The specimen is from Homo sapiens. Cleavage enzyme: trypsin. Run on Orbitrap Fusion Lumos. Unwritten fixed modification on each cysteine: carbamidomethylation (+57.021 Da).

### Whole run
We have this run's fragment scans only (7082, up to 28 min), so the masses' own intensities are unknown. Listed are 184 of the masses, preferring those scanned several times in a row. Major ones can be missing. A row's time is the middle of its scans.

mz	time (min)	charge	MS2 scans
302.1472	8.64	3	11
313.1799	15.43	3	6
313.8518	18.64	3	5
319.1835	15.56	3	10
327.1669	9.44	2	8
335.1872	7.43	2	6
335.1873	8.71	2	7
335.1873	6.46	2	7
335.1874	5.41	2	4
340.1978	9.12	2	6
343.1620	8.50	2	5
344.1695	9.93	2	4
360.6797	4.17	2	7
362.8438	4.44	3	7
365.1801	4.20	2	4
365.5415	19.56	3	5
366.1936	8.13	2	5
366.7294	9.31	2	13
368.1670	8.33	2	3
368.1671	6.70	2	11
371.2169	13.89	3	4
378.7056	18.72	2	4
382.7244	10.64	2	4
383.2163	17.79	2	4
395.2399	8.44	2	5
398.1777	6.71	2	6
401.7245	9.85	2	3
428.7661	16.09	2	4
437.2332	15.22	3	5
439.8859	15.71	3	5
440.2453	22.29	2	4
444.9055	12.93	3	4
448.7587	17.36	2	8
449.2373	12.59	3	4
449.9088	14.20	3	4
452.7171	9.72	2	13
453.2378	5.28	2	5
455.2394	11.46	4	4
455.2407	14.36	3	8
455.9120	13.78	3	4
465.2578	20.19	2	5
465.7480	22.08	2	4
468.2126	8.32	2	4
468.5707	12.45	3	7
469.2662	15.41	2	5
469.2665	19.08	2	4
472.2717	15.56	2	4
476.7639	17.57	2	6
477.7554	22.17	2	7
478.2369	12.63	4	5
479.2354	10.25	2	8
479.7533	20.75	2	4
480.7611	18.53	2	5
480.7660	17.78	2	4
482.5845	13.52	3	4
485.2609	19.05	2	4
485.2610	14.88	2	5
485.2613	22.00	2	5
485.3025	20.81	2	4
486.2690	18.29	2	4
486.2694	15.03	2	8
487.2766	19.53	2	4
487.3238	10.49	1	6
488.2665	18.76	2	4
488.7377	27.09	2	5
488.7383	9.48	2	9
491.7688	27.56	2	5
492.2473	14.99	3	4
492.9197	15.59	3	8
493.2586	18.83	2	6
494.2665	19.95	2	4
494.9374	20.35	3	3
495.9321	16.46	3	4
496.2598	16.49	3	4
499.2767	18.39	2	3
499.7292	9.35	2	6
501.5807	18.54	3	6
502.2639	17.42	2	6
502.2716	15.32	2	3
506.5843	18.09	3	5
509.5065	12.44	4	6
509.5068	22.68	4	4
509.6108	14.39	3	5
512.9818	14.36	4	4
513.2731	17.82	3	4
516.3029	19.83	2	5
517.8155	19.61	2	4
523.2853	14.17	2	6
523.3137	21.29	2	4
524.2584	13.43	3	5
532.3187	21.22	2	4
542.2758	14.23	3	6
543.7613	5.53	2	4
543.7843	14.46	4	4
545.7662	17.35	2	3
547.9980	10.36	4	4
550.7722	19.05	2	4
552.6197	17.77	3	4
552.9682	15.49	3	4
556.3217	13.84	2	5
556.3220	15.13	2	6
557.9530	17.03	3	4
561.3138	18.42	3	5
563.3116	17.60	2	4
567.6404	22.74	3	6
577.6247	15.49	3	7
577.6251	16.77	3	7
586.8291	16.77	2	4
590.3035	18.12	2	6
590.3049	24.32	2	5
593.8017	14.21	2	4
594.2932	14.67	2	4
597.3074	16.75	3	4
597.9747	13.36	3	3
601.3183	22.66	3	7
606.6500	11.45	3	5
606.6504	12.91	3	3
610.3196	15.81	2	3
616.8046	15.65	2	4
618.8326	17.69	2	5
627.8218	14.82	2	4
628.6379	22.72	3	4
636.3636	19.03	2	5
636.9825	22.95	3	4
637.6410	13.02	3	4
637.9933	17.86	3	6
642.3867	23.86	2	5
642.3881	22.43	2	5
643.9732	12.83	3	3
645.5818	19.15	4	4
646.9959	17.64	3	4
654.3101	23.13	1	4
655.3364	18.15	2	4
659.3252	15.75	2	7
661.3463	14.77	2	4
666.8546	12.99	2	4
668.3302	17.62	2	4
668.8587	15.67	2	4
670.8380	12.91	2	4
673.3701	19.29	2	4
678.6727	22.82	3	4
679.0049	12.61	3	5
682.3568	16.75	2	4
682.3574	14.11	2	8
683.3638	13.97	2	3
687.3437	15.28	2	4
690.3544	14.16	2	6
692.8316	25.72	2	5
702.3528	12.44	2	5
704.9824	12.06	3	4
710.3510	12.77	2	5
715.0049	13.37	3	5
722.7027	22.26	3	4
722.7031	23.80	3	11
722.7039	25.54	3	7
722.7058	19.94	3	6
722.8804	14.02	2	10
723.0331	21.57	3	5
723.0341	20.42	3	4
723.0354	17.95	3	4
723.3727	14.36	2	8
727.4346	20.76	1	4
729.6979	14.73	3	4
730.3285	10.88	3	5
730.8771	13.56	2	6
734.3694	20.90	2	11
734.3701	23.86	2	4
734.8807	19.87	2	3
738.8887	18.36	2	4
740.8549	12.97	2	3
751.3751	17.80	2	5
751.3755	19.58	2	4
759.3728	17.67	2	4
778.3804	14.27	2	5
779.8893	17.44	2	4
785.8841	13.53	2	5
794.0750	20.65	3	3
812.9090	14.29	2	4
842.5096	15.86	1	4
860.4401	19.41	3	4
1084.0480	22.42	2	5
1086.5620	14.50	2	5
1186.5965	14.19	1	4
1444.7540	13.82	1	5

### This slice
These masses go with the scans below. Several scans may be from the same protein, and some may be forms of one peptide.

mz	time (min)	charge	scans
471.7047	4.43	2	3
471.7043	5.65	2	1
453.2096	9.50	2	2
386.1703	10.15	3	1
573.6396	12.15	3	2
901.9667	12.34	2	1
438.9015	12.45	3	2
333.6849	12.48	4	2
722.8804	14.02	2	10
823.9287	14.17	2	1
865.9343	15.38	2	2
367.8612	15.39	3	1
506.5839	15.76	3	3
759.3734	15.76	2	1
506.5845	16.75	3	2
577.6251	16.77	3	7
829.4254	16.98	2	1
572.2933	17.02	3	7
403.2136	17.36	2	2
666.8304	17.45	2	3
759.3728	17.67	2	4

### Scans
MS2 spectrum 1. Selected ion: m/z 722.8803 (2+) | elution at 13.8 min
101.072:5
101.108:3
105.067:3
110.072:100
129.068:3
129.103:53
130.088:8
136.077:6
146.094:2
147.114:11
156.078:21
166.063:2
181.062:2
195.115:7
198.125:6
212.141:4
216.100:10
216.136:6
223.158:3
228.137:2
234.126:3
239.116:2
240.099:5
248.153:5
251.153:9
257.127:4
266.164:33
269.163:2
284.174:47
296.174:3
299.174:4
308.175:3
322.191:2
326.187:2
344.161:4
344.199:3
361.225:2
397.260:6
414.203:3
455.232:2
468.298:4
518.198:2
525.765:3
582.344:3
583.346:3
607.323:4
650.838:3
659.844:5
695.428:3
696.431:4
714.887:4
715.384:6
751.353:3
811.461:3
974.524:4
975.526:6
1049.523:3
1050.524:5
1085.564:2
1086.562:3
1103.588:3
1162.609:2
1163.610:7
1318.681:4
Call: KSQQYDLNALHK
Match probability: 99%
Other possibilities: none in contention
From: Semenogelin-1 (SEMG1, P04279) (or a close relative)
Peaks accounted for:
101.072:5 [Imm-Q]
101.108:3 [a1]
105.067:3 [?]
110.072:100 [Imm-H]
129.068:3 [?]
129.103:53 [y1-H2O]
130.088:8 [y1-NH3]
136.077:6 [Imm-Y]
146.094:2 [?]
147.114:11 [y1]
156.078:21 [?]
166.063:2 [?]
181.062:2 [?]
195.115:7 [?]
198.125:6 [b2-H2O]
212.141:4 [?]
216.100:10 [int(SQ)]
216.136:6 [b2]
223.158:3 [int(LH-CO)]
228.137:2 [int(LN)]
234.126:3 [?]
239.116:2 [?]
240.099:5 [?]
248.153:5 [?]
251.153:9 [int(LH)]
257.127:4 [int(QQ)]
266.164:33 [y2-H2O]
269.163:2 [?]
284.174:47 [y2]
296.174:3 [?]
299.174:4 [int(LNA)]
308.175:3 [?]
322.191:2 [int(ALH)]
326.187:2 [b3-H2O]
344.161:4 [int(SQQ)]
344.199:3 [b3]
361.225:2 [?]
397.260:6 [y3]
414.203:3 [int(DLNA)]
455.232:2 [b4-NH3]
468.298:4 [y4]
518.198:2 [?]
525.765:3 [?]
582.344:3 [y5]
583.346:3 [?]
607.323:4 [?]
650.838:3 [?]
659.844:5 [?]
695.428:3 [y6]
696.431:4 [?]
714.887:4 [?]
715.384:6 [?]
751.353:3 [?]
811.461:3 [?]
974.524:4 [?]
975.526:6 [?]
1049.523:3 [?]
1050.524:5 [?]
1085.564:2 [?]
1086.562:3 [?]
1103.588:3 [?]
1162.609:2 [?]
1163.610:7 [?]
1318.681:4 [?]

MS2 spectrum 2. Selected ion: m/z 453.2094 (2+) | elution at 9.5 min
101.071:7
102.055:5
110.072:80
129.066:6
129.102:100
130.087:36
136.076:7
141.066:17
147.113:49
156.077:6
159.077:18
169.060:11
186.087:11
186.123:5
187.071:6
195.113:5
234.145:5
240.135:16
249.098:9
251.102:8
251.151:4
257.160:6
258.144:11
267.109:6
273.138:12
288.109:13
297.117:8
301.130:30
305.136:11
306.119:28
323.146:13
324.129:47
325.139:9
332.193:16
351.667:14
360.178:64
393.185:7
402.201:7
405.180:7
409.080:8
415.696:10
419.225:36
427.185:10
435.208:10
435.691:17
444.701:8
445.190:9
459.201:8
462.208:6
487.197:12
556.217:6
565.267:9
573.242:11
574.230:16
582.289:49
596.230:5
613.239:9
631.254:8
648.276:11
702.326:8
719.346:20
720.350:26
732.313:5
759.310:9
Call: GQ(deam)HYSGQK
Match probability: 98%
Other possibilities: none in contention
From: Semenogelin-1 (SEMG1, P04279)
Peaks accounted for:
101.071:7 [Imm-Q]
102.055:5 [?]
110.072:80 [Imm-H]
129.066:6 [?]
129.102:100 [y1-H2O]
130.087:36 [y1-NH3]
136.076:7 [Imm-Y]
141.066:17 [?]
147.113:49 [y1]
156.077:6 [?]
159.077:18 [a2]
169.060:11 [b2-H2O]
186.087:11 [int(GQ)]
186.123:5 [?]
187.071:6 [b2]
195.113:5 [?]
234.145:5 [?]
240.135:16 [?]
249.098:9 [?]
251.102:8 [int(YS)]
251.151:4 [?]
257.160:6 [y2-H2O]
258.144:11 [y2-NH3]
267.109:6 [int(Q(deam)H)]
273.138:12 [?]
288.109:13 [?]
297.117:8 [?]
301.130:30 [int(HY)]
305.136:11 [?]
306.119:28 [b3-H2O]
323.146:13 [?]
324.129:47 [b3]
325.139:9 [?]
332.193:16 [y3]
351.667:14 [y6-NH3++]
360.178:64 [y6++]
393.185:7 [?]
402.201:7 [y4-NH3]
405.180:7 [?]
409.080:8 [?]
415.696:10 [y7-H2O++]
419.225:36 [y4]
427.185:10 [?]
435.208:10 [?]
435.691:17 [?]
444.701:8 [parent-NH3++]
445.190:9 [?]
459.201:8 [a4]
462.208:6 [?]
487.197:12 [b4]
556.217:6 [b5-H2O]
565.267:9 [y5-NH3]
573.242:11 [?]
574.230:16 [b5]
582.289:49 [y5]
596.230:5 [?]
613.239:9 [b6-H2O]
631.254:8 [b6]
648.276:11 [?]
702.326:8 [y6-NH3]
719.346:20 [y6]
720.350:26 [?]
732.313:5 [?]
759.310:9 [b7]

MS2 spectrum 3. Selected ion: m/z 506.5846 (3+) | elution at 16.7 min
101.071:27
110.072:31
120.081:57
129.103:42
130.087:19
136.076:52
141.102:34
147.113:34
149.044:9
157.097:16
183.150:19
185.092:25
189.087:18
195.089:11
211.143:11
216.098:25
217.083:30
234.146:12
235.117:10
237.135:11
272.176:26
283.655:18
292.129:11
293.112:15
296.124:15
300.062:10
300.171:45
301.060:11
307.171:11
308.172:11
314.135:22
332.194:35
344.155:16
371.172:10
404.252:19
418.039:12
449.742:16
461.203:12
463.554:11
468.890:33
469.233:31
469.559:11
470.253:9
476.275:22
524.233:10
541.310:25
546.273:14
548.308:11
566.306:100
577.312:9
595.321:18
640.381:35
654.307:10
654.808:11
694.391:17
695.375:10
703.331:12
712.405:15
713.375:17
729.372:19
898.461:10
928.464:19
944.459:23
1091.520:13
Call: not identified

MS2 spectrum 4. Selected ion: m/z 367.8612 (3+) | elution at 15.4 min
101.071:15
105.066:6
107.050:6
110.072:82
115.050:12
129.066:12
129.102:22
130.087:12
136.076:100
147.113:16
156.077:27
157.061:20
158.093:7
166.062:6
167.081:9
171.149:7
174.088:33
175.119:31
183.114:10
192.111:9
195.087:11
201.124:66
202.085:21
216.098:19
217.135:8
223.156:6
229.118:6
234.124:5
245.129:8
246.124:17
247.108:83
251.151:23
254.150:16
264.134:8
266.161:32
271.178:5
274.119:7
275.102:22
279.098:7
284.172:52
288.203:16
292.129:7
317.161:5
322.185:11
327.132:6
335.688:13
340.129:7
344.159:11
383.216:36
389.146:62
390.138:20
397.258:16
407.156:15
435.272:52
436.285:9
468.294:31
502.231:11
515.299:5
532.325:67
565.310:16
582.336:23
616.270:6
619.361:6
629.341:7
Relative to scan 1, this peptide measures about 343.18 Da lighter. The peaks in common include that scan's y1, y2, y3, y4 and y5.
Call: QYDLNALHK
Match probability: 99%
Other possibilities: none in contention
From: Semenogelin-1 (SEMG1, P04279) (or a close relative)
Peaks accounted for:
101.071:15 [a1]
105.066:6 [?]
107.050:6 [?]
110.072:82 [Imm-H]
115.050:12 [?]
129.066:12 [?]
129.102:22 [y1-H2O]
130.087:12 [y1-NH3]
136.076:100 [Imm-Y]
147.113:16 [y1]
156.077:27 [?]
157.061:20 [?]
158.093:7 [?]
166.062:6 [?]
167.081:9 [?]
171.149:7 [?]
174.088:33 [?]
175.119:31 [?]
183.114:10 [?]
192.111:9 [?]
195.087:11 [?]
201.124:66 [?]
202.085:21 [?]
216.098:19 [?]
217.135:8 [?]
223.156:6 [?]
229.118:6 [?]
234.124:5 [?]
245.129:8 [?]
246.124:17 [?]
247.108:83 [?]
251.151:23 [?]
254.150:16 [?]
264.134:8 [a2]
266.161:32 [y2-H2O]
271.178:5 [?]
274.119:7 [b2-H2O]
275.102:22 [b2-NH3]
279.098:7 [?]
284.172:52 [y2]
288.203:16 [?]
292.129:7 [b2]
317.161:5 [?]
322.185:11 [?]
327.132:6 [?]
335.688:13 [?]
340.129:7 [?]
344.159:11 [?]
383.216:36 [?]
389.146:62 [b3-H2O]
390.138:20 [?]
397.258:16 [y3]
407.156:15 [b3]
435.272:52 [?]
436.285:9 [?]
468.294:31 [y4]
502.231:11 [b4-H2O]
515.299:5 [?]
532.325:67 [?]
565.310:16 [y5-NH3]
582.336:23 [y5]
616.270:6 [b5-H2O]
619.361:6 [?]
629.341:7 [?]

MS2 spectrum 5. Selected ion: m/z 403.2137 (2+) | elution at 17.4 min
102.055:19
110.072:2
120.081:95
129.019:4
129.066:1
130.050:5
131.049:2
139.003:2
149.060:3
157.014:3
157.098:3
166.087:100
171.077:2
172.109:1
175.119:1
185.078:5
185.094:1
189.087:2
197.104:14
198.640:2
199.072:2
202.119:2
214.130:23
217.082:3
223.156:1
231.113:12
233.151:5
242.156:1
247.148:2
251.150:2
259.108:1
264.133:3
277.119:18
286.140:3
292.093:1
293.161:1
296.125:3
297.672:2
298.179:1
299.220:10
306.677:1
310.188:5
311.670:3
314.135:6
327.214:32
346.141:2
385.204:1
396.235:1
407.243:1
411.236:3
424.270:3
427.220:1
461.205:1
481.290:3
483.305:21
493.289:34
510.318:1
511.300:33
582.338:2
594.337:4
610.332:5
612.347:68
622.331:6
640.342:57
Call: GRLPSEF
Match probability: 95%
Other possibilities: none in contention
From: Semenogelin-1 (SEMG1, P04279)
Peaks accounted for:
102.055:19 [Imm-E]
110.072:2 [?]
120.081:95 [Imm-F]
129.019:4 [?]
129.066:1 [?]
130.050:5 [?]
131.049:2 [?]
139.003:2 [?]
149.060:3 [?]
157.014:3 [?]
157.098:3 [int(PS-CO)]
166.087:100 [y1]
171.077:2 [?]
172.109:1 [?]
175.119:1 [?]
185.078:5 [?]
185.094:1 [int(PS)]
189.087:2 [int(SE-CO)]
197.104:14 [b2-NH3]
198.640:2 [?]
199.072:2 [int(SE-H2O)]
202.119:2 [?]
214.130:23 [b2]
217.082:3 [int(SE)]
223.156:1 [?]
231.113:12 [?]
233.151:5 [?]
242.156:1 [?]
247.148:2 [b5-H2O++]
251.150:2 [?]
259.108:1 [?]
264.133:3 [?]
277.119:18 [y2-H2O]
286.140:3 [?]
292.093:1 [?]
293.161:1 [?]
296.125:3 [int(PSE-H2O)]
297.672:2 [?]
298.179:1 [int(LPS)]
299.220:10 [a3]
306.677:1 [?]
310.188:5 [b3-NH3]
311.670:3 [b6-H2O++]
314.135:6 [int(PSE)]
327.214:32 [b3]
346.141:2 [?]
385.204:1 [?]
396.235:1 [?]
407.243:1 [b4-NH3]
411.236:3 [?]
424.270:3 [b4]
427.220:1 [int(LPSE)]
461.205:1 [y4-H2O]
481.290:3 [?]
483.305:21 [a5]
493.289:34 [b5-H2O]
510.318:1 [?]
511.300:33 [b5]
582.338:2 [?]
594.337:4 [?]
610.332:5 [?]
612.347:68 [a6]
622.331:6 [b6-H2O]
640.342:57 [b6]

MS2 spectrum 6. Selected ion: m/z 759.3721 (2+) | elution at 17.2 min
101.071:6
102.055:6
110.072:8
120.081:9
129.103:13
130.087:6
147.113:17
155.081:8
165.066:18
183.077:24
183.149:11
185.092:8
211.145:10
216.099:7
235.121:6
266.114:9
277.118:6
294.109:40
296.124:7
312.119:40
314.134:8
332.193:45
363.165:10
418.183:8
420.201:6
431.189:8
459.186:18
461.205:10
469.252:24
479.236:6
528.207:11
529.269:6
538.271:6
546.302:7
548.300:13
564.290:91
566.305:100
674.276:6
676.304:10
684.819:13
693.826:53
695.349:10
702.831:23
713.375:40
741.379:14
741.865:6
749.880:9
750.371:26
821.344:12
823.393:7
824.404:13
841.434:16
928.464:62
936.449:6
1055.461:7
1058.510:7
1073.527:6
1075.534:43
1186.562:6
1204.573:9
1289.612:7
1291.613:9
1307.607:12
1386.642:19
Call: LP(ox)SEFSQFPHGQK
Match probability: 30%
Other possibilities: none in contention
From: Semenogelin-1 (SEMG1, P04279), if the peptide is right
Peaks accounted for:
101.071:6 [Imm-Q]
102.055:6 [Imm-E]
110.072:8 [Imm-H]
120.081:9 [Imm-F]
129.103:13 [y1-H2O]
130.087:6 [y1-NH3]
147.113:17 [y1]
155.081:8 [?]
165.066:18 [?]
183.077:24 [?]
183.149:11 [?]
185.092:8 [?]
211.145:10 [?]
216.099:7 [int(SQ)]
235.121:6 [int(PH)]
266.114:9 [?]
277.118:6 [int(EF)]
294.109:40 [?]
296.124:7 [?]
312.119:40 [?]
314.134:8 [?]
332.193:45 [y3]
363.165:10 [int(FSQ)]
418.183:8 [?]
420.201:6 [int(PHGQ)]
431.189:8 [?]
459.186:18 [?]
461.205:10 [?]
469.252:24 [y4]
479.236:6 [?]
528.207:11 [?]
529.269:6 [y9-H2O++]
538.271:6 [y9++]
546.302:7 [?]
548.300:13 [?]
564.290:91 [?]
566.305:100 [y5]
674.276:6 [?]
676.304:10 [?]
684.819:13 [?]
693.826:53 [y12-H2O++]
695.349:10 [?]
702.831:23 [y12++]
713.375:40 [y6]
741.379:14 [?]
741.865:6 [?]
749.880:9 [?]
750.371:26 [parent-H2O++]
821.344:12 [?]
823.393:7 [?]
824.404:13 [y7-NH3]
841.434:16 [y7]
928.464:62 [y8]
936.449:6 [?]
1055.461:7 [?]
1058.510:7 [y9-NH3]
1073.527:6 [?]
1075.534:43 [y9]
1186.562:6 [b10]
1204.573:9 [y10]
1289.612:7 [?]
1291.613:9 [y11]
1307.607:12 [?]
1386.642:19 [y12-H2O]

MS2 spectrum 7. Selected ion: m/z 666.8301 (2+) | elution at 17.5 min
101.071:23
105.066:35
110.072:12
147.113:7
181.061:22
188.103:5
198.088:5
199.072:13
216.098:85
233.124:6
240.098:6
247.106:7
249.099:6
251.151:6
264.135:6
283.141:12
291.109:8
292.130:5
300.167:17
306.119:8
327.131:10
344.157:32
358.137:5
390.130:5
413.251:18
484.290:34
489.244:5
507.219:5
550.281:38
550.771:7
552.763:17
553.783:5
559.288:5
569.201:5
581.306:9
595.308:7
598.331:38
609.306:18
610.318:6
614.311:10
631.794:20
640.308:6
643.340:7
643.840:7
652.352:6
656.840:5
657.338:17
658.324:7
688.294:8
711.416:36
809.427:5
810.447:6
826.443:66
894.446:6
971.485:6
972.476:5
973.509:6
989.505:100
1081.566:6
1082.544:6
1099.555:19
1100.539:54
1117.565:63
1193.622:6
Call: SQQYDLNALH(ox)K
Match probability: 90%
Other possibilities: none in contention
From: Semenogelin-1 (SEMG1, P04279) (or a close relative)
Peaks accounted for:
101.071:23 [Imm-Q]
105.066:35 [?]
110.072:12 [Imm-H]
147.113:7 [y1]
181.061:22 [?]
188.103:5 [a2]
198.088:5 [b2-H2O]
199.072:13 [b2-NH3]
216.098:85 [b2]
233.124:6 [?]
240.098:6 [?]
247.106:7 [?]
249.099:6 [?]
251.151:6 [?]
264.135:6 [int(QY-CO)]
283.141:12 [y2-NH3]
291.109:8 [?]
292.130:5 [int(QY)]
300.167:17 [y2]
306.119:8 [?]
327.131:10 [b3-NH3]
344.157:32 [b3]
358.137:5 [?]
390.130:5 [?]
413.251:18 [y3]
484.290:34 [y4]
489.244:5 [?]
507.219:5 [b4]
550.281:38 [y9-H2O++]
550.771:7 [y9-NH3++]
552.763:17 [?]
553.783:5 [?]
559.288:5 [y9++]
569.201:5 [?]
581.306:9 [y5-NH3]
595.308:7 [?]
598.331:38 [y5]
609.306:18 [?]
610.318:6 [?]
614.311:10 [y10-H2O++]
631.794:20 [?]
640.308:6 [?]
643.340:7 [?]
643.840:7 [?]
652.352:6 [?]
656.840:5 [?]
657.338:17 [?]
658.324:7 [parent-NH3++]
688.294:8 [?]
711.416:36 [y6]
809.427:5 [?]
810.447:6 [?]
826.443:66 [y7]
894.446:6 [?]
971.485:6 [?]
972.476:5 [y8-NH3]
973.509:6 [?]
989.505:100 [y8]
1081.566:6 [?]
1082.544:6 [?]
1099.555:19 [y9-H2O]
1100.539:54 [y9-NH3]
1117.565:63 [y9]
1193.622:6 [?]

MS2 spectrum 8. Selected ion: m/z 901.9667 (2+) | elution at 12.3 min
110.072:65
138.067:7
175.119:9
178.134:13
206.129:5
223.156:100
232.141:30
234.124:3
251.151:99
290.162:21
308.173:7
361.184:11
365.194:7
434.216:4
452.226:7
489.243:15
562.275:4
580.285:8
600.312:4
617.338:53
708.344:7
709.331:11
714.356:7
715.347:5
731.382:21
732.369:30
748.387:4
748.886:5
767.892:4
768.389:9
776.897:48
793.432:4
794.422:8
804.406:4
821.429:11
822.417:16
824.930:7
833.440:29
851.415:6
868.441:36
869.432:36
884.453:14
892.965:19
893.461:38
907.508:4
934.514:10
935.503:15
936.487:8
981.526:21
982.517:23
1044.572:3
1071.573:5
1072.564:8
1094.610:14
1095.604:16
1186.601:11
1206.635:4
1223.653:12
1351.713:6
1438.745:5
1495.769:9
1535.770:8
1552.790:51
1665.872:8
Call: HLGGSQQ(deam)LLHNKQEGR
Match probability: 55%
Other possibilities: HLGGSQQLLHN(deam)KQEGR, probability 45%
Positional isomers that this scan does not fully resolve.
From: Semenogelin-1 (SEMG1, P04279)
Peaks accounted for (first sequence):
110.072:65 [Imm-H]
138.067:7 [?]
175.119:9 [y1]
178.134:13 [?]
206.129:5 [?]
223.156:100 [a2]
232.141:30 [y2]
234.124:3 [?]
251.151:99 [b2]
290.162:21 [b3-H2O]
308.173:7 [b3]
361.184:11 [y3]
365.194:7 [b4]
434.216:4 [b5-H2O]
452.226:7 [b5]
489.243:15 [y4]
562.275:4 [b6-H2O]
580.285:8 [b6]
600.312:4 [y5-NH3]
617.338:53 [y5]
708.344:7 [?]
709.331:11 [b7]
714.356:7 [y6-NH3]
715.347:5 [?]
731.382:21 [y6]
732.369:30 [?]
748.387:4 [y13++]
748.886:5 [y13++ 13C]
767.892:4 [y14-H2O++]
768.389:9 [y14-NH3++]
776.897:48 [y14++]
793.432:4 [?]
794.422:8 [a8]
804.406:4 [b8-H2O]
821.429:11 [?]
822.417:16 [b8]
824.930:7 [y15-NH3++]
833.440:29 [y15++]
851.415:6 [y7-NH3]
868.441:36 [y7]
869.432:36 [?]
884.453:14 [?]
892.965:19 [parent-H2O++]
893.461:38 [parent-NH3++]
907.508:4 [a9]
934.514:10 [?]
935.503:15 [b9]
936.487:8 [?]
981.526:21 [y8]
982.517:23 [?]
1044.572:3 [?]
1071.573:5 [?]
1072.564:8 [b10]
1094.610:14 [y9]
1095.604:16 [y9 13C]
1186.601:11 [b11]
1206.635:4 [y10-NH3]
1223.653:12 [y10]
1351.713:6 [y11]
1438.745:5 [y12]
1495.769:9 [y13]
1535.770:8 [y14-NH3]
1552.790:51 [y14]
1665.872:8 [y15]

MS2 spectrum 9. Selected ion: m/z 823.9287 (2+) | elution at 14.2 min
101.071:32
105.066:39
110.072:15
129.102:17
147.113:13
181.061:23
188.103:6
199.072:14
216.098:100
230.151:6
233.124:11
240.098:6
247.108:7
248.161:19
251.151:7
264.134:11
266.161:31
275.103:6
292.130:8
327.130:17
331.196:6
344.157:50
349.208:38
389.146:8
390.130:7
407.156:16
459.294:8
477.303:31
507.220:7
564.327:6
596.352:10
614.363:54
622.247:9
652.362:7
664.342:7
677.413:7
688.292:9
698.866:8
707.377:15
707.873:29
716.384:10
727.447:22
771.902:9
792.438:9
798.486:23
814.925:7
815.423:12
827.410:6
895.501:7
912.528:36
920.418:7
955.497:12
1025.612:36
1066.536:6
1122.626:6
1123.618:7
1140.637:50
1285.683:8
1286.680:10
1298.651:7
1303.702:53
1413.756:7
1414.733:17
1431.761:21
Compared with scan 7, this peptide measures about 314.20 Da heavier. Recurring here: that scan's b2, b3, b4 and y1. Moved by the same mass: that scan's y2 to 614.363 (y5 here), y3 to 727.447 (y6 here), y4 to 798.486 (y7 here), y5 to 912.528 (y8 here), y6 to 1025.612 (y9 here).
Call: SQQYDLNALHKTTK
Match probability: 99%
Other possibilities: none in contention
From: Semenogelin-1 (SEMG1, P04279)
Peaks accounted for:
101.071:32 [Imm-Q]
105.066:39 [?]
110.072:15 [Imm-H]
129.102:17 [y1-H2O]
147.113:13 [y1]
181.061:23 [?]
188.103:6 [a2]
199.072:14 [b2-NH3]
216.098:100 [b2]
230.151:6 [y2-H2O]
233.124:11 [?]
240.098:6 [?]
247.108:7 [?]
248.161:19 [y2]
251.151:7 [int(LH)]
264.134:11 [int(QY-CO)]
266.161:31 [int(HK)]
275.103:6 [?]
292.130:8 [int(QY)]
327.130:17 [b3-NH3]
331.196:6 [y3-H2O]
344.157:50 [b3]
349.208:38 [y3]
389.146:8 [?]
390.130:7 [?]
407.156:16 [int(QYD)]
459.294:8 [y4-H2O]
477.303:31 [y4]
507.220:7 [b4]
564.327:6 [?]
596.352:10 [y5-H2O]
614.363:54 [y5]
622.247:9 [b5]
652.362:7 [?]
664.342:7 [?]
677.413:7 [?]
688.292:9 [?]
698.866:8 [?]
707.377:15 [y12-H2O++]
707.873:29 [y12-NH3++]
716.384:10 [y12++]
727.447:22 [y6]
771.902:9 [y13-NH3++]
792.438:9 [?]
798.486:23 [y7]
814.925:7 [parent-H2O++]
815.423:12 [parent-NH3++]
827.410:6 [?]
895.501:7 [y8-NH3]
912.528:36 [y8]
920.418:7 [b8]
955.497:12 [?]
1025.612:36 [y9]
1066.536:6 [?]
1122.626:6 [y10-H2O]
1123.618:7 [y10-NH3]
1140.637:50 [y10]
1285.683:8 [y11-H2O]
1286.680:10 [y11-NH3]
1298.651:7 [b11]
1303.702:53 [y11]
1413.756:7 [y12-H2O]
1414.733:17 [y12-NH3]
1431.761:21 [y12]

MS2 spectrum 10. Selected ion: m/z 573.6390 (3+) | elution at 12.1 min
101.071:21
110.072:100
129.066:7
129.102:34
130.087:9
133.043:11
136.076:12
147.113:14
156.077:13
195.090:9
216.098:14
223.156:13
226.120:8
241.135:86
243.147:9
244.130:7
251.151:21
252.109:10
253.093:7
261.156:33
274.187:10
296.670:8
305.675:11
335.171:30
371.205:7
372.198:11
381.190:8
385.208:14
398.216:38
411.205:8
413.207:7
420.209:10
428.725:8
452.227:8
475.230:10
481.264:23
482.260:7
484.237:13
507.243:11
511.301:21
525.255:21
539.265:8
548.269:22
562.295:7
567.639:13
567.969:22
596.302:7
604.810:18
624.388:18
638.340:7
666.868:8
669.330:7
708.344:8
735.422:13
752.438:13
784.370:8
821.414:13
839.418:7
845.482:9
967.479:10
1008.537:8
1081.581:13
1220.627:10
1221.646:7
Call: SQRH(ox)LGGSQQLLHNK
Match probability: 90%
Other possibilities: none in contention
From: Semenogelin-1 (SEMG1, P04279)
Peaks accounted for:
101.071:21 [Imm-Q]
110.072:100 [Imm-H]
129.066:7 [?]
129.102:34 [y1-H2O]
130.087:9 [y1-NH3]
133.043:11 [?]
136.076:12 [?]
147.113:14 [y1]
156.077:13 [?]
195.090:9 [?]
216.098:14 [b2]
223.156:13 [int(LH-CO)]
226.120:8 [?]
241.135:86 [?]
243.147:9 [y2-H2O]
244.130:7 [y2-NH3]
251.151:21 [int(LH)]
252.109:10 [int(HN)]
253.093:7 [?]
261.156:33 [y2]
274.187:10 [?]
296.670:8 [?]
305.675:11 [?]
335.171:30 [?]
371.205:7 [?]
372.198:11 [b3]
381.190:8 [y3-NH3]
385.208:14 [?]
398.216:38 [y3]
411.205:8 [b8-H2O++]
413.207:7 [?]
420.209:10 [b8++]
428.725:8 [?]
452.227:8 [?]
475.230:10 [b9-H2O++]
481.264:23 [?]
482.260:7 [?]
484.237:13 [b9++]
507.243:11 [b4-H2O]
511.301:21 [y4]
525.255:21 [b4]
539.265:8 [b10-H2O++]
548.269:22 [b10++]
562.295:7 [?]
567.639:13 [parent-H2O+++]
567.969:22 [parent-NH3+++]
596.302:7 [b11-NH3++]
604.810:18 [b11++]
624.388:18 [y5]
638.340:7 [b5]
666.868:8 [?]
669.330:7 [?]
708.344:8 [?]
735.422:13 [y6-NH3]
752.438:13 [y6]
784.370:8 [?]
821.414:13 [b8-H2O]
839.418:7 [b8]
845.482:9 [?]
967.479:10 [b9]
1008.537:8 [?]
1081.581:13 [y10]
1220.627:10 [?]
1221.646:7 [?]

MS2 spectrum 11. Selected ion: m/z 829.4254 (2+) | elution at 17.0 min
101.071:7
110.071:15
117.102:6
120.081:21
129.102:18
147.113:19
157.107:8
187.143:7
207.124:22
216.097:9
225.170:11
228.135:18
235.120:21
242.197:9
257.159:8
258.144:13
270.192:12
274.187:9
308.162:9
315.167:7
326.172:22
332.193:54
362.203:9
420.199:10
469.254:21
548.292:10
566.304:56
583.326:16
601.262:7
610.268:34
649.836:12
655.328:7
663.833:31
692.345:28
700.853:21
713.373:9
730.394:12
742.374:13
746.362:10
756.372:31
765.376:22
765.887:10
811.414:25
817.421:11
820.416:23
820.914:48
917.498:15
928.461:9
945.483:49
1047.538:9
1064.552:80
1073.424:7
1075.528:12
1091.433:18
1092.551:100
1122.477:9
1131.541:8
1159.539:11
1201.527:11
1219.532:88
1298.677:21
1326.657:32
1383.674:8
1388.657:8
Call: RLPSEFSQFPHGQK
Match probability: 99%
Other possibilities: none in contention
From: Semenogelin-1 (SEMG1, P04279)
Peaks accounted for:
101.071:7 [Imm-Q]
110.071:15 [Imm-H]
117.102:6 [?]
120.081:21 [Imm-F]
129.102:18 [y1-H2O]
147.113:19 [y1]
157.107:8 [?]
187.143:7 [?]
207.124:22 [int(PH-CO)]
216.097:9 [int(SQ)]
225.170:11 [?]
228.135:18 [?]
235.120:21 [int(PH)]
242.197:9 [a2]
257.159:8 [y2-H2O]
258.144:13 [y2-NH3]
270.192:12 [b2]
274.187:9 [?]
308.162:9 [?]
315.167:7 [y3-NH3]
326.172:22 [?]
332.193:54 [y3]
362.203:9 [?]
420.199:10 [int(PHGQ)]
469.254:21 [y4]
548.292:10 [?]
566.304:56 [y5]
583.326:16 [?]
601.262:7 [?]
610.268:34 [?]
649.836:12 [?]
655.328:7 [?]
663.833:31 [b11++]
692.345:28 [b12++]
700.853:21 [?]
713.373:9 [y6]
730.394:12 [b6]
742.374:13 [y13-H2O++]
746.362:10 [?]
756.372:31 [b13++]
765.376:22 [?]
765.887:10 [?]
811.414:25 [?]
817.421:11 [b7]
820.416:23 [parent-H2O++]
820.914:48 [parent-NH3++]
917.498:15 [?]
928.461:9 [y8]
945.483:49 [b8]
1047.538:9 [?]
1064.552:80 [a9]
1073.424:7 [?]
1075.528:12 [y9]
1091.433:18 [?]
1092.551:100 [b9]
1122.477:9 [?]
1131.541:8 [?]
1159.539:11 [?]
1201.527:11 [?]
1219.532:88 [?]
1298.677:21 [?]
1326.657:32 [b11]
1383.674:8 [b12]
1388.657:8 [y12]

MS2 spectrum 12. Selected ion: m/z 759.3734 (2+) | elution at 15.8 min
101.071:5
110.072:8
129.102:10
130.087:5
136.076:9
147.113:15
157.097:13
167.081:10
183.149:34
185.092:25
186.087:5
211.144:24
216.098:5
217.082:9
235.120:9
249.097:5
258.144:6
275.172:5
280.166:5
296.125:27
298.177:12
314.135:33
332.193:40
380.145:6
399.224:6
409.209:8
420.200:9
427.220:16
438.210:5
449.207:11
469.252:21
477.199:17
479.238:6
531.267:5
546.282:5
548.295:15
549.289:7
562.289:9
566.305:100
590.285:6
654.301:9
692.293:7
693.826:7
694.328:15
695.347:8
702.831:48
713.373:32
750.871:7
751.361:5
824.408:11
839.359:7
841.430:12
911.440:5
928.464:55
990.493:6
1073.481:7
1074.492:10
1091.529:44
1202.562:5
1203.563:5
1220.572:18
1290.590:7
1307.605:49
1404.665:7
Call: unknown

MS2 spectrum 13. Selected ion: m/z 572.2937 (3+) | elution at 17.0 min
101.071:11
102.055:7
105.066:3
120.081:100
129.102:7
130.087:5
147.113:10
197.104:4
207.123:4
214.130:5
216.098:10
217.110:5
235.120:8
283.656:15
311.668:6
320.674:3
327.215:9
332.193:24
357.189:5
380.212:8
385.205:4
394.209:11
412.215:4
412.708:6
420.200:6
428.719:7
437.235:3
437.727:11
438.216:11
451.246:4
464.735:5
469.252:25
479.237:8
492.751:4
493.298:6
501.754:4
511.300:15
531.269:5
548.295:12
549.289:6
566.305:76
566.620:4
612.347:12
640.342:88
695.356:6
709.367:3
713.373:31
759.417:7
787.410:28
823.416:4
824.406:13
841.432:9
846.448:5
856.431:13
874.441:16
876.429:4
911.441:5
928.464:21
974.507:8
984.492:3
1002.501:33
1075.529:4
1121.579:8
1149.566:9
Relative to scan 11, the neutral mass is about 57.02 Da heavier. The peaks in common include that scan's y1, y3, y4, y5, y6, y8 and y9. Shifted by that mass: scan 11's b2 to 327.215 (b3 here), b6 to 787.410 (b7 here), b7 to 874.441 (b8 here), b8 to 1002.501 (b9 here), b9 to 1149.566 (b10 here).
Call: GRLPSEFSQFPHGQK
Match probability: 99%
Other possibilities: none in contention
From: Semenogelin-1 (SEMG1, P04279)
Peaks accounted for:
101.071:11 [Imm-Q]
102.055:7 [Imm-E]
105.066:3 [?]
120.081:100 [Imm-F]
129.102:7 [y1-H2O]
130.087:5 [y1-NH3]
147.113:10 [y1]
197.104:4 [b2-NH3]
207.123:4 [int(PH-CO)]
214.130:5 [b2]
216.098:10 [int(SQ)]
217.110:5 [?]
235.120:8 [int(PH)]
283.656:15 [y5++]
311.668:6 [b6-H2O++]
320.674:3 [b6++]
327.215:9 [b3]
332.193:24 [y3]
357.189:5 [y6++]
380.212:8 [?]
385.205:4 [b7-H2O++]
394.209:11 [b7++]
412.215:4 [?]
412.708:6 [y7-NH3++]
420.200:6 [int(PHGQ)]
428.719:7 [b8-H2O++]
437.235:3 [?]
437.727:11 [b8++]
438.216:11 [?]
451.246:4 [?]
464.735:5 [y8++]
469.252:25 [y4]
479.237:8 [?]
492.751:4 [b9-H2O++]
493.298:6 [?]
501.754:4 [b9++]
511.300:15 [b5]
531.269:5 [?]
548.295:12 [?]
549.289:6 [?]
566.305:76 [y5]
566.620:4 [parent-NH3+++]
612.347:12 [a6]
640.342:88 [b6]
695.356:6 [?]
709.367:3 [?]
713.373:31 [y6]
759.417:7 [a7]
787.410:28 [b7]
823.416:4 [?]
824.406:13 [y7-NH3]
841.432:9 [y7]
846.448:5 [a8]
856.431:13 [b8-H2O]
874.441:16 [b8]
876.429:4 [?]
911.441:5 [y8-NH3]
928.464:21 [y8]
974.507:8 [a9]
984.492:3 [b9-H2O]
1002.501:33 [b9]
1075.529:4 [y9]
1121.579:8 [a10]
1149.566:9 [b10]

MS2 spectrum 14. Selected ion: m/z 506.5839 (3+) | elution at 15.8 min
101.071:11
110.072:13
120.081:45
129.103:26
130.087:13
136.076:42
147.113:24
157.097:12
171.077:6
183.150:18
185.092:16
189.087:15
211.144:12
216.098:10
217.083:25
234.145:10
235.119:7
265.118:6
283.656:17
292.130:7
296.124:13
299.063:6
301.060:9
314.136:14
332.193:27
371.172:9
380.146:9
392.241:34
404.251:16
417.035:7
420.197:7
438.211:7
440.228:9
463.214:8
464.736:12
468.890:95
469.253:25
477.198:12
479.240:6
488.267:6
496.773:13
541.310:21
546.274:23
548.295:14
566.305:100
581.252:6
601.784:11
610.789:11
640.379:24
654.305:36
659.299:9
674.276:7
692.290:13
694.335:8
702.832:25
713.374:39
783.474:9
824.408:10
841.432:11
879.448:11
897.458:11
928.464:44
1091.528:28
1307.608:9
Call: no peptide assigned

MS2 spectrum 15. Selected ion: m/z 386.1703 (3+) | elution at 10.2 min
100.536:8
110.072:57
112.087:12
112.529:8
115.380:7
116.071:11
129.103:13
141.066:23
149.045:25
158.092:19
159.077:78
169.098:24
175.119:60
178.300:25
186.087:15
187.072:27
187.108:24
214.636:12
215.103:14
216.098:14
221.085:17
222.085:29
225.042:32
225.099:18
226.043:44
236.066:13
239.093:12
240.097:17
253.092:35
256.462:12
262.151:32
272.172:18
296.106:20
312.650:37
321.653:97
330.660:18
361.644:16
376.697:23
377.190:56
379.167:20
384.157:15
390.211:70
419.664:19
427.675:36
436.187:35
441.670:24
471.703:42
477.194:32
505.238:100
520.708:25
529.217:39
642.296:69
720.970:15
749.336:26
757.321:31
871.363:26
Call: VDANDHDQSR
Match probability: 99%
Other possibilities: none in contention
From: Semenogelin-1 (SEMG1, P04279)
Peaks accounted for:
100.536:8 [?]
110.072:57 [Imm-H]
112.087:12 [Imm-R-NH3]
112.529:8 [?]
115.380:7 [?]
116.071:11 [?]
129.103:13 [?]
141.066:23 [?]
149.045:25 [?]
158.092:19 [y1-NH3]
159.077:78 [int(DA-CO)]
169.098:24 [?]
175.119:60 [y1]
178.300:25 [?]
186.087:15 [int(AN)]
187.072:27 [int(DA)]
187.108:24 [a2]
214.636:12 [?]
215.103:14 [b2]
216.098:14 [int(QS)]
221.085:17 [?]
222.085:29 [?]
225.042:32 [?]
225.099:18 [int(DH-CO)]
226.043:44 [?]
236.066:13 [?]
239.093:12 [?]
240.097:17 [?]
253.092:35 [int(DH)]
256.462:12 [?]
262.151:32 [y2]
272.172:18 [?]
296.106:20 [?]
312.650:37 [y5-H2O++]
321.653:97 [y5++]
330.660:18 [?]
361.644:16 [?]
376.697:23 [?]
377.190:56 [?]
379.167:20 [y6++]
384.157:15 [b7++]
390.211:70 [y3]
419.664:19 [?]
427.675:36 [y7-NH3++]
436.187:35 [y7++]
441.670:24 [?]
471.703:42 [y8++]
477.194:32 [?]
505.238:100 [y4]
520.708:25 [y9-NH3++]
529.217:39 [y9++]
642.296:69 [y5]
720.970:15 [?]
749.336:26 [?]
757.321:31 [y6]
871.363:26 [y7]

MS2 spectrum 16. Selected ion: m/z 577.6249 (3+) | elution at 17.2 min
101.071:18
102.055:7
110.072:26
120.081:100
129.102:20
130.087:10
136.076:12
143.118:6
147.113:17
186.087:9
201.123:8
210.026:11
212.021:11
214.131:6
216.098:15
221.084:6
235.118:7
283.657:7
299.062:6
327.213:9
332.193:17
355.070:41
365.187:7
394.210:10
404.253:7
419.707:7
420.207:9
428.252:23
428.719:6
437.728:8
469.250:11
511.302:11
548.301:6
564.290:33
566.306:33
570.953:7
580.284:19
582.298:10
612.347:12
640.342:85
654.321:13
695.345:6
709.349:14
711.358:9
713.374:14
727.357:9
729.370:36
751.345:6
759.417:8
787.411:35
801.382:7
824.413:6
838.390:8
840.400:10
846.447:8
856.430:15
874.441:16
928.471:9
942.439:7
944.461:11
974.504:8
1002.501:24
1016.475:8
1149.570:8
Against scan 13, this peptide measures about 15.99 Da heavier. Shared peaks include scan 13's b7++, b8, b8++, b9, b10, y1, y3 and y4. Shifted by that mass, divided by the ion's charge: that scan's y5 to 582.298, y6 to 729.370, y6++ to 365.187, y8 to 944.461.
Call: GRLPSEFSQFP(ox)HGQK
Match probability: 50%
Other possibilities: GRLPSEFSQFPH(ox)GQK, probability 20%
Positional isomers that this scan does not fully resolve.
From: Semenogelin-1 (SEMG1, P04279), if the peptide is right
Peaks accounted for (first sequence):
101.071:18 [Imm-Q]
102.055:7 [Imm-E]
110.072:26 [Imm-H]
120.081:100 [Imm-F]
129.102:20 [y1-H2O]
130.087:10 [y1-NH3]
136.076:12 [?]
143.118:6 [?]
147.113:17 [y1]
186.087:9 [int(GQ)]
201.123:8 [?]
210.026:11 [?]
212.021:11 [?]
214.131:6 [b2]
216.098:15 [int(SQ)]
221.084:6 [?]
235.118:7 [?]
283.657:7 [?]
299.062:6 [?]
327.213:9 [b3]
332.193:17 [y3]
355.070:41 [?]
365.187:7 [y6++]
394.210:10 [b7++]
404.253:7 [?]
419.707:7 [?]
420.207:9 [?]
428.252:23 [?]
428.719:6 [b8-H2O++]
437.728:8 [b8++]
469.250:11 [y4]
511.302:11 [b5]
548.301:6 [?]
564.290:33 [?]
566.306:33 [?]
570.953:7 [?]
580.284:19 [?]
582.298:10 [y5]
612.347:12 [a6]
640.342:85 [b6]
654.321:13 [?]
695.345:6 [?]
709.349:14 [?]
711.358:9 [?]
713.374:14 [?]
727.357:9 [?]
729.370:36 [y6]
751.345:6 [?]
759.417:8 [a7]
787.411:35 [b7]
801.382:7 [?]
824.413:6 [?]
838.390:8 [?]
840.400:10 [y7-NH3]
846.447:8 [a8]
856.430:15 [b8-H2O]
874.441:16 [b8]
928.471:9 [?]
942.439:7 [?]
944.461:11 [y8]
974.504:8 [a9]
1002.501:24 [b9]
1016.475:8 [?]
1149.570:8 [b10]

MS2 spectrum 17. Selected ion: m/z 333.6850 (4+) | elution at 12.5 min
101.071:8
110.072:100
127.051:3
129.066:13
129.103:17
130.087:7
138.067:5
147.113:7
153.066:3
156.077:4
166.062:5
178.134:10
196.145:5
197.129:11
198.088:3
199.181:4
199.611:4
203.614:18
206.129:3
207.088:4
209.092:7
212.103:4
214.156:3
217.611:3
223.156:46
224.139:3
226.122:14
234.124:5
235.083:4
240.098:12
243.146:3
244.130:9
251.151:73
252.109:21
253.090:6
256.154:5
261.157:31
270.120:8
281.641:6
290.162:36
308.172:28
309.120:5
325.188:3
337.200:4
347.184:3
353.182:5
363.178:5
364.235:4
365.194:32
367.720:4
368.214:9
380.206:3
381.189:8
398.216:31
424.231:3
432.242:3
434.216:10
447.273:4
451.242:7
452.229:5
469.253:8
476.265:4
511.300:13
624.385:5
Relative to scan 10, this peptide measures about 387.18 Da lighter. Recurring here: scan 10's y1, y2, y3, y4 and y5. Shifted by that mass: scan 10's b5 to 251.151 (b2 here), b8 to 452.229 (b5 here).
Call: HLGGSQQLLHNK
Match probability: 99%
Other possibilities: none in contention
From: Semenogelin-1 (SEMG1, P04279)
Peaks accounted for:
101.071:8 [Imm-Q]
110.072:100 [Imm-H]
127.051:3 [?]
129.066:13 [?]
129.103:17 [y1-H2O]
130.087:7 [y1-NH3]
138.067:5 [?]
147.113:7 [y1]
153.066:3 [?]
156.077:4 [?]
166.062:5 [?]
178.134:10 [?]
196.145:5 [?]
197.129:11 [?]
198.088:3 [?]
199.181:4 [?]
199.611:4 [y3++]
203.614:18 [?]
206.129:3 [?]
207.088:4 [?]
209.092:7 [?]
212.103:4 [?]
214.156:3 [?]
217.611:3 [b5-H2O++]
223.156:46 [a2]
224.139:3 [?]
226.122:14 [?]
234.124:5 [?]
235.083:4 [?]
240.098:12 [?]
243.146:3 [y2-H2O]
244.130:9 [y2-NH3]
251.151:73 [b2]
252.109:21 [int(HN)]
253.090:6 [?]
256.154:5 [y4++]
261.157:31 [y2]
270.120:8 [?]
281.641:6 [b6-H2O++]
290.162:36 [b3-H2O]
308.172:28 [b3]
309.120:5 [?]
325.188:3 [?]
337.200:4 [a4]
347.184:3 [b4-H2O]
353.182:5 [?]
363.178:5 [?]
364.235:4 [int(LLH)]
365.194:32 [b4]
367.720:4 [?]
368.214:9 [y6-NH3++]
380.206:3 [y3-H2O]
381.189:8 [y3-NH3]
398.216:31 [y3]
424.231:3 [a5]
432.242:3 [y7-NH3++]
434.216:10 [b5-H2O]
447.273:4 [?]
451.242:7 [?]
452.229:5 [b5]
469.253:8 [?]
476.265:4 [?]
511.300:13 [y4]
624.385:5 [y5]

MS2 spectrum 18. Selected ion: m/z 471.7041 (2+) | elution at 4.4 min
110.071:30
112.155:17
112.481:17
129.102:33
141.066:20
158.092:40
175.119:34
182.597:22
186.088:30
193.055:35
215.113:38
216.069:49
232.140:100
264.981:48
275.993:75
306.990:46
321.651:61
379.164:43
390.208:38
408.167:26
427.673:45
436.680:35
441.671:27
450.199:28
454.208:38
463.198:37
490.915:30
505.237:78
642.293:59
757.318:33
Compared with scan 15, this peptide measures about 214.10 Da lighter. Recurring here: scan 15's y1, y3, y4, y5, y5++, y6 and y6++.
Call: ANDHDQSR
Match probability: 99%
Other possibilities: none in contention
From: Semenogelin-1 (SEMG1, P04279)
Peaks accounted for:
110.071:30 [Imm-H]
112.155:17 [?]
112.481:17 [?]
129.102:33 [?]
141.066:20 [?]
158.092:40 [a2]
175.119:34 [y1]
182.597:22 [?]
186.088:30 [b2]
193.055:35 [?]
215.113:38 [?]
216.069:49 [?]
232.140:100 [?]
264.981:48 [?]
275.993:75 [?]
306.990:46 [?]
321.651:61 [y5++]
379.164:43 [y6++]
390.208:38 [y3]
408.167:26 [?]
427.673:45 [y7-NH3++]
436.680:35 [?]
441.671:27 [?]
450.199:28 [?]
454.208:38 [?]
463.198:37 [?]
490.915:30 [?]
505.237:78 [y4]
642.293:59 [y5]
757.318:33 [y6]

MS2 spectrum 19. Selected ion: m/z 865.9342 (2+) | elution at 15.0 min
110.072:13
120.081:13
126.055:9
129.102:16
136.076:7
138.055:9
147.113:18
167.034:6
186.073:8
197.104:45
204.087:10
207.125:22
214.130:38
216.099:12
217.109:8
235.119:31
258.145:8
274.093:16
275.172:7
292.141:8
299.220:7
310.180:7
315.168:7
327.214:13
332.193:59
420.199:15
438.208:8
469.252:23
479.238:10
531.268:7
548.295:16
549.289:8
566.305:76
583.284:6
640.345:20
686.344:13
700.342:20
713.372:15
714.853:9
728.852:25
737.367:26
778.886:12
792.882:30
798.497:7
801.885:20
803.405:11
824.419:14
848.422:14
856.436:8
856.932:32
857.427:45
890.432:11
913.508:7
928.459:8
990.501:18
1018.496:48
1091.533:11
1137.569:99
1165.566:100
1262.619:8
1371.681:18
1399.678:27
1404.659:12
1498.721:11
Call: no peptide assigned

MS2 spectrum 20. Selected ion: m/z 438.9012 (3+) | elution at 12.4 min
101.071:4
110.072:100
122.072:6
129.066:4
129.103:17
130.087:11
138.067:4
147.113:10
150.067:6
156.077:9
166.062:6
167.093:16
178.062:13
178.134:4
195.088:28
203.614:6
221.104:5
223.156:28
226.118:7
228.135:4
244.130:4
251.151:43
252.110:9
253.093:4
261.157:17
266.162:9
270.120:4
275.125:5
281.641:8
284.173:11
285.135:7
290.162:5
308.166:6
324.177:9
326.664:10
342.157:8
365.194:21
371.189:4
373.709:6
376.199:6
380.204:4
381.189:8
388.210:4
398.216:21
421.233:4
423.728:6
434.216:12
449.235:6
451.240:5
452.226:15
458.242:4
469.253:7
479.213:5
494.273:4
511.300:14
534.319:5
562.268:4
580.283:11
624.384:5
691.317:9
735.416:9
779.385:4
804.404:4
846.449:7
Against scan 17, this peptide measures about 17.03 Da lighter. Recurring here: scan 17's b2, b4, b5, y1, y2, y3, y4 and y5.
Call: HLGGSQQ(-nh3)LLHNK
Match probability: 85%
Other possibilities: none in contention
From: Semenogelin-1 (SEMG1, P04279)
Peaks accounted for:
101.071:4 [Imm-Q]
110.072:100 [Imm-H]
122.072:6 [?]
129.066:4 [?]
129.103:17 [y1-H2O]
130.087:11 [y1-NH3]
138.067:4 [?]
147.113:10 [y1]
150.067:6 [?]
156.077:9 [?]
166.062:6 [?]
167.093:16 [?]
178.062:13 [?]
178.134:4 [?]
195.088:28 [?]
203.614:6 [?]
221.104:5 [?]
223.156:28 [a2]
226.118:7 [?]
228.135:4 [int(LGG)]
244.130:4 [y2-NH3]
251.151:43 [b2]
252.110:9 [int(HN)]
253.093:4 [?]
261.157:17 [y2]
266.162:9 [?]
270.120:4 [?]
275.125:5 [?]
281.641:8 [b6-H2O++]
284.173:11 [?]
285.135:7 [?]
290.162:5 [b3-H2O]
308.166:6 [?]
324.177:9 [?]
326.664:10 [?]
342.157:8 [?]
365.194:21 [b4]
371.189:4 [?]
373.709:6 [?]
376.199:6 [?]
380.204:4 [y3-H2O]
381.189:8 [y3-NH3]
388.210:4 [?]
398.216:21 [y3]
421.233:4 [?]
423.728:6 [y7-NH3++]
434.216:12 [b5-H2O]
449.235:6 [?]
451.240:5 [?]
452.226:15 [b5]
458.242:4 [?]
469.253:7 [?]
479.213:5 [?]
494.273:4 [y4-NH3]
511.300:14 [y4]
534.319:5 [?]
562.268:4 [?]
580.283:11 [b6]
624.384:5 [y5]
691.317:9 [b7]
735.416:9 [y6]
779.385:4 [?]
804.404:4 [b8]
846.449:7 [y7-NH3]

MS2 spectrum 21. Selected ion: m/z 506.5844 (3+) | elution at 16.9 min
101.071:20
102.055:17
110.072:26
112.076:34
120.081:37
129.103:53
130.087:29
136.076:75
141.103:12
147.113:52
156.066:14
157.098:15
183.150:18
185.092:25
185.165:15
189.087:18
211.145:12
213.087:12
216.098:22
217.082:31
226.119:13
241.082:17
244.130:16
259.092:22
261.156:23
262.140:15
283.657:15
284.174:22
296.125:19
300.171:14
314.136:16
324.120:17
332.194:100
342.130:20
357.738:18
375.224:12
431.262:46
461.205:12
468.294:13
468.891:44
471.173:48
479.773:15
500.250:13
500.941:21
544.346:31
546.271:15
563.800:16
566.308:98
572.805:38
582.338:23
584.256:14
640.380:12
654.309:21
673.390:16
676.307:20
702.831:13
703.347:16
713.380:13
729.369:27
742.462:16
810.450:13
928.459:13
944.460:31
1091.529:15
Call: no confident match

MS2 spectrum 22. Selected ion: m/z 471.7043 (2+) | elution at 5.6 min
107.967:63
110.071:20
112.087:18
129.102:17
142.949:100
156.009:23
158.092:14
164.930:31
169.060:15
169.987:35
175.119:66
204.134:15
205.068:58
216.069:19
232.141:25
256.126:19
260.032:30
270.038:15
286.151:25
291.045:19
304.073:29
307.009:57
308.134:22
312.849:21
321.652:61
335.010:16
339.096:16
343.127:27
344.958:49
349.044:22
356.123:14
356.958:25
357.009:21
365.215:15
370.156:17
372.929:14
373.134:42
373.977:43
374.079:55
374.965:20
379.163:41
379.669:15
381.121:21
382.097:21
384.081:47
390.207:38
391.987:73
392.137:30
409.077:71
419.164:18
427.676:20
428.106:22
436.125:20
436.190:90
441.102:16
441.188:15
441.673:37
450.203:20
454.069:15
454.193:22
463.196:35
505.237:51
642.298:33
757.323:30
Same precursor as scan 18. The peaks in common include that scan's y1, y3, y4, y5, y5++, y6 and y6++.
Call: ANDHDQSR
Match probability: 99%
Other possibilities: none in contention
From: Semenogelin-1 (SEMG1, P04279)
Peaks accounted for:
107.967:63 [?]
110.071:20 [Imm-H]
112.087:18 [Imm-R-NH3]
129.102:17 [?]
142.949:100 [?]
156.009:23 [?]
158.092:14 [a2]
164.930:31 [?]
169.060:15 [b2-NH3]
169.987:35 [?]
175.119:66 [y1]
204.134:15 [?]
205.068:58 [?]
216.069:19 [?]
232.141:25 [?]
256.126:19 [?]
260.032:30 [?]
270.038:15 [?]
286.151:25 [?]
291.045:19 [?]
304.073:29 [?]
307.009:57 [?]
308.134:22 [?]
312.849:21 [?]
321.652:61 [y5++]
335.010:16 [?]
339.096:16 [?]
343.127:27 [?]
344.958:49 [?]
349.044:22 [?]
356.123:14 [?]
356.958:25 [?]
357.009:21 [?]
365.215:15 [?]
370.156:17 [y6-H2O++]
372.929:14 [?]
373.134:42 [?]
373.977:43 [?]
374.079:55 [?]
374.965:20 [?]
379.163:41 [y6++]
379.669:15 [?]
381.121:21 [?]
382.097:21 [?]
384.081:47 [?]
390.207:38 [y3]
391.987:73 [?]
392.137:30 [?]
409.077:71 [?]
419.164:18 [?]
427.676:20 [y7-NH3++]
428.106:22 [?]
436.125:20 [?]
436.190:90 [y7++]
441.102:16 [?]
441.188:15 [?]
441.673:37 [?]
450.203:20 [?]
454.069:15 [?]
454.193:22 [?]
463.196:35 [parent-NH3++]
505.237:51 [y4]
642.298:33 [y5]
757.323:30 [y6]

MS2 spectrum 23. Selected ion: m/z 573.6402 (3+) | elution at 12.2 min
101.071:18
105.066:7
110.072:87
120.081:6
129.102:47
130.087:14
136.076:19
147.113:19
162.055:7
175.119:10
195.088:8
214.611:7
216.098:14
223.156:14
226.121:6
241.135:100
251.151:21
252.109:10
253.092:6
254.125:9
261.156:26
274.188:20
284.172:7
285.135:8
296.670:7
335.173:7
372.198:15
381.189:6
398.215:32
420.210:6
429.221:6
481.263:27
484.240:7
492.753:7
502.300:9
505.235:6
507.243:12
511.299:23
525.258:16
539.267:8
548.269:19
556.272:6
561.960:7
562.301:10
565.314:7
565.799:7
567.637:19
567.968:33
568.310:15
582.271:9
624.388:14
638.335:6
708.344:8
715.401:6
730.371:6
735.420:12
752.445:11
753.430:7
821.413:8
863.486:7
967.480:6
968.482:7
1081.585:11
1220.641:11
Same precursor as scan 10 and at about the same time. Shared peaks include scan 10's b10++, y1, y2, y3, y4, y5, y6 and y10.
Call: SQRH(ox)LGGSQQLLHNK
Match probability: 90%
Other possibilities: none in contention
From: Semenogelin-1 (SEMG1, P04279)
Peaks accounted for:
101.071:18 [Imm-Q]
105.066:7 [?]
110.072:87 [Imm-H]
120.081:6 [?]
129.102:47 [y1-H2O]
130.087:14 [y1-NH3]
136.076:19 [?]
147.113:19 [y1]
162.055:7 [?]
175.119:10 [?]
195.088:8 [?]
214.611:7 [?]
216.098:14 [b2]
223.156:14 [int(LH-CO)]
226.121:6 [?]
241.135:100 [?]
251.151:21 [int(LH)]
252.109:10 [int(HN)]
253.092:6 [?]
254.125:9 [b4-H2O++]
261.156:26 [y2]
274.188:20 [?]
284.172:7 [?]
285.135:8 [?]
296.670:7 [?]
335.173:7 [?]
372.198:15 [b3]
381.189:6 [y3-NH3]
398.215:32 [y3]
420.210:6 [b8++]
429.221:6 [?]
481.263:27 [?]
484.240:7 [b9++]
492.753:7 [?]
502.300:9 [?]
505.235:6 [?]
507.243:12 [b4-H2O]
511.299:23 [y4]
525.258:16 [b4]
539.267:8 [b10-H2O++]
548.269:19 [b10++]
556.272:6 [?]
561.960:7 [?]
562.301:10 [?]
565.314:7 [?]
565.799:7 [?]
567.637:19 [parent-H2O+++]
567.968:33 [parent-NH3+++]
568.310:15 [?]
582.271:9 [?]
624.388:14 [y5]
638.335:6 [b5]
708.344:8 [?]
715.401:6 [?]
730.371:6 [?]
735.420:12 [y6-NH3]
752.445:11 [y6]
753.430:7 [?]
821.413:8 [b8-H2O]
863.486:7 [y7-NH3]
967.480:6 [b9]
968.482:7 [b9 13C]
1081.585:11 [y10]
1220.641:11 [?]

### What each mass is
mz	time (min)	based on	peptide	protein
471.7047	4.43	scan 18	ANDHDQSR	SEMG1
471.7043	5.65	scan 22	ANDHDQSR	SEMG1
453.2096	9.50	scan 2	GQ(deam)HYSGQK	SEMG1
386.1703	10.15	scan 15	VDANDHDQSR	SEMG1
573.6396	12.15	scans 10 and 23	SQRH(ox)LGGSQQLLHNK	SEMG1
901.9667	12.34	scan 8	HLGGSQQ(deam)LLHNKQEGR (site uncertain)	SEMG1
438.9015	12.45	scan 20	HLGGSQQ(-nh3)LLHNK	SEMG1
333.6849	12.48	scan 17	HLGGSQQLLHNK	SEMG1
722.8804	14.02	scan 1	KSQQYDLNALHK	SEMG1 (or a close relative)
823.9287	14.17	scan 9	SQQYDLNALHKTTK	SEMG1
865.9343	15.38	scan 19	unassigned	-
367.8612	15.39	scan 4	QYDLNALHK	SEMG1 (or a close relative)
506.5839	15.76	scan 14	unassigned	-
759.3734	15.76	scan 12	unassigned	-
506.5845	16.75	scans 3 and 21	unassigned	-
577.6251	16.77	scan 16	GRLPSEFSQFP(ox)HGQK (uncertain)	SEMG1, if the peptide is right
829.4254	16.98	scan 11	RLPSEFSQFPHGQK	SEMG1
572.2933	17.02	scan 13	GRLPSEFSQFPHGQK	SEMG1
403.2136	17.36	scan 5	GRLPSEF	SEMG1
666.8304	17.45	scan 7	SQQYDLNALH(ox)K	SEMG1 (or a close relative)
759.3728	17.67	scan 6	LP(ox)SEFSQFPHGQK (only a guess)	SEMG1, if the peptide is right

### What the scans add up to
- Scans 1, 2, 4, 5, 7, 8, 9, 10, 11, 13, 15, 17, 18, 20, 22 and 23: 13 peptides of Semenogelin-1 (SEMG1, P04279). These scans cover residues 30-52 and 71-114 of its 462 residues. 3 of the peptides could also come from a close relative. Scans 6 and 16 may belong here too.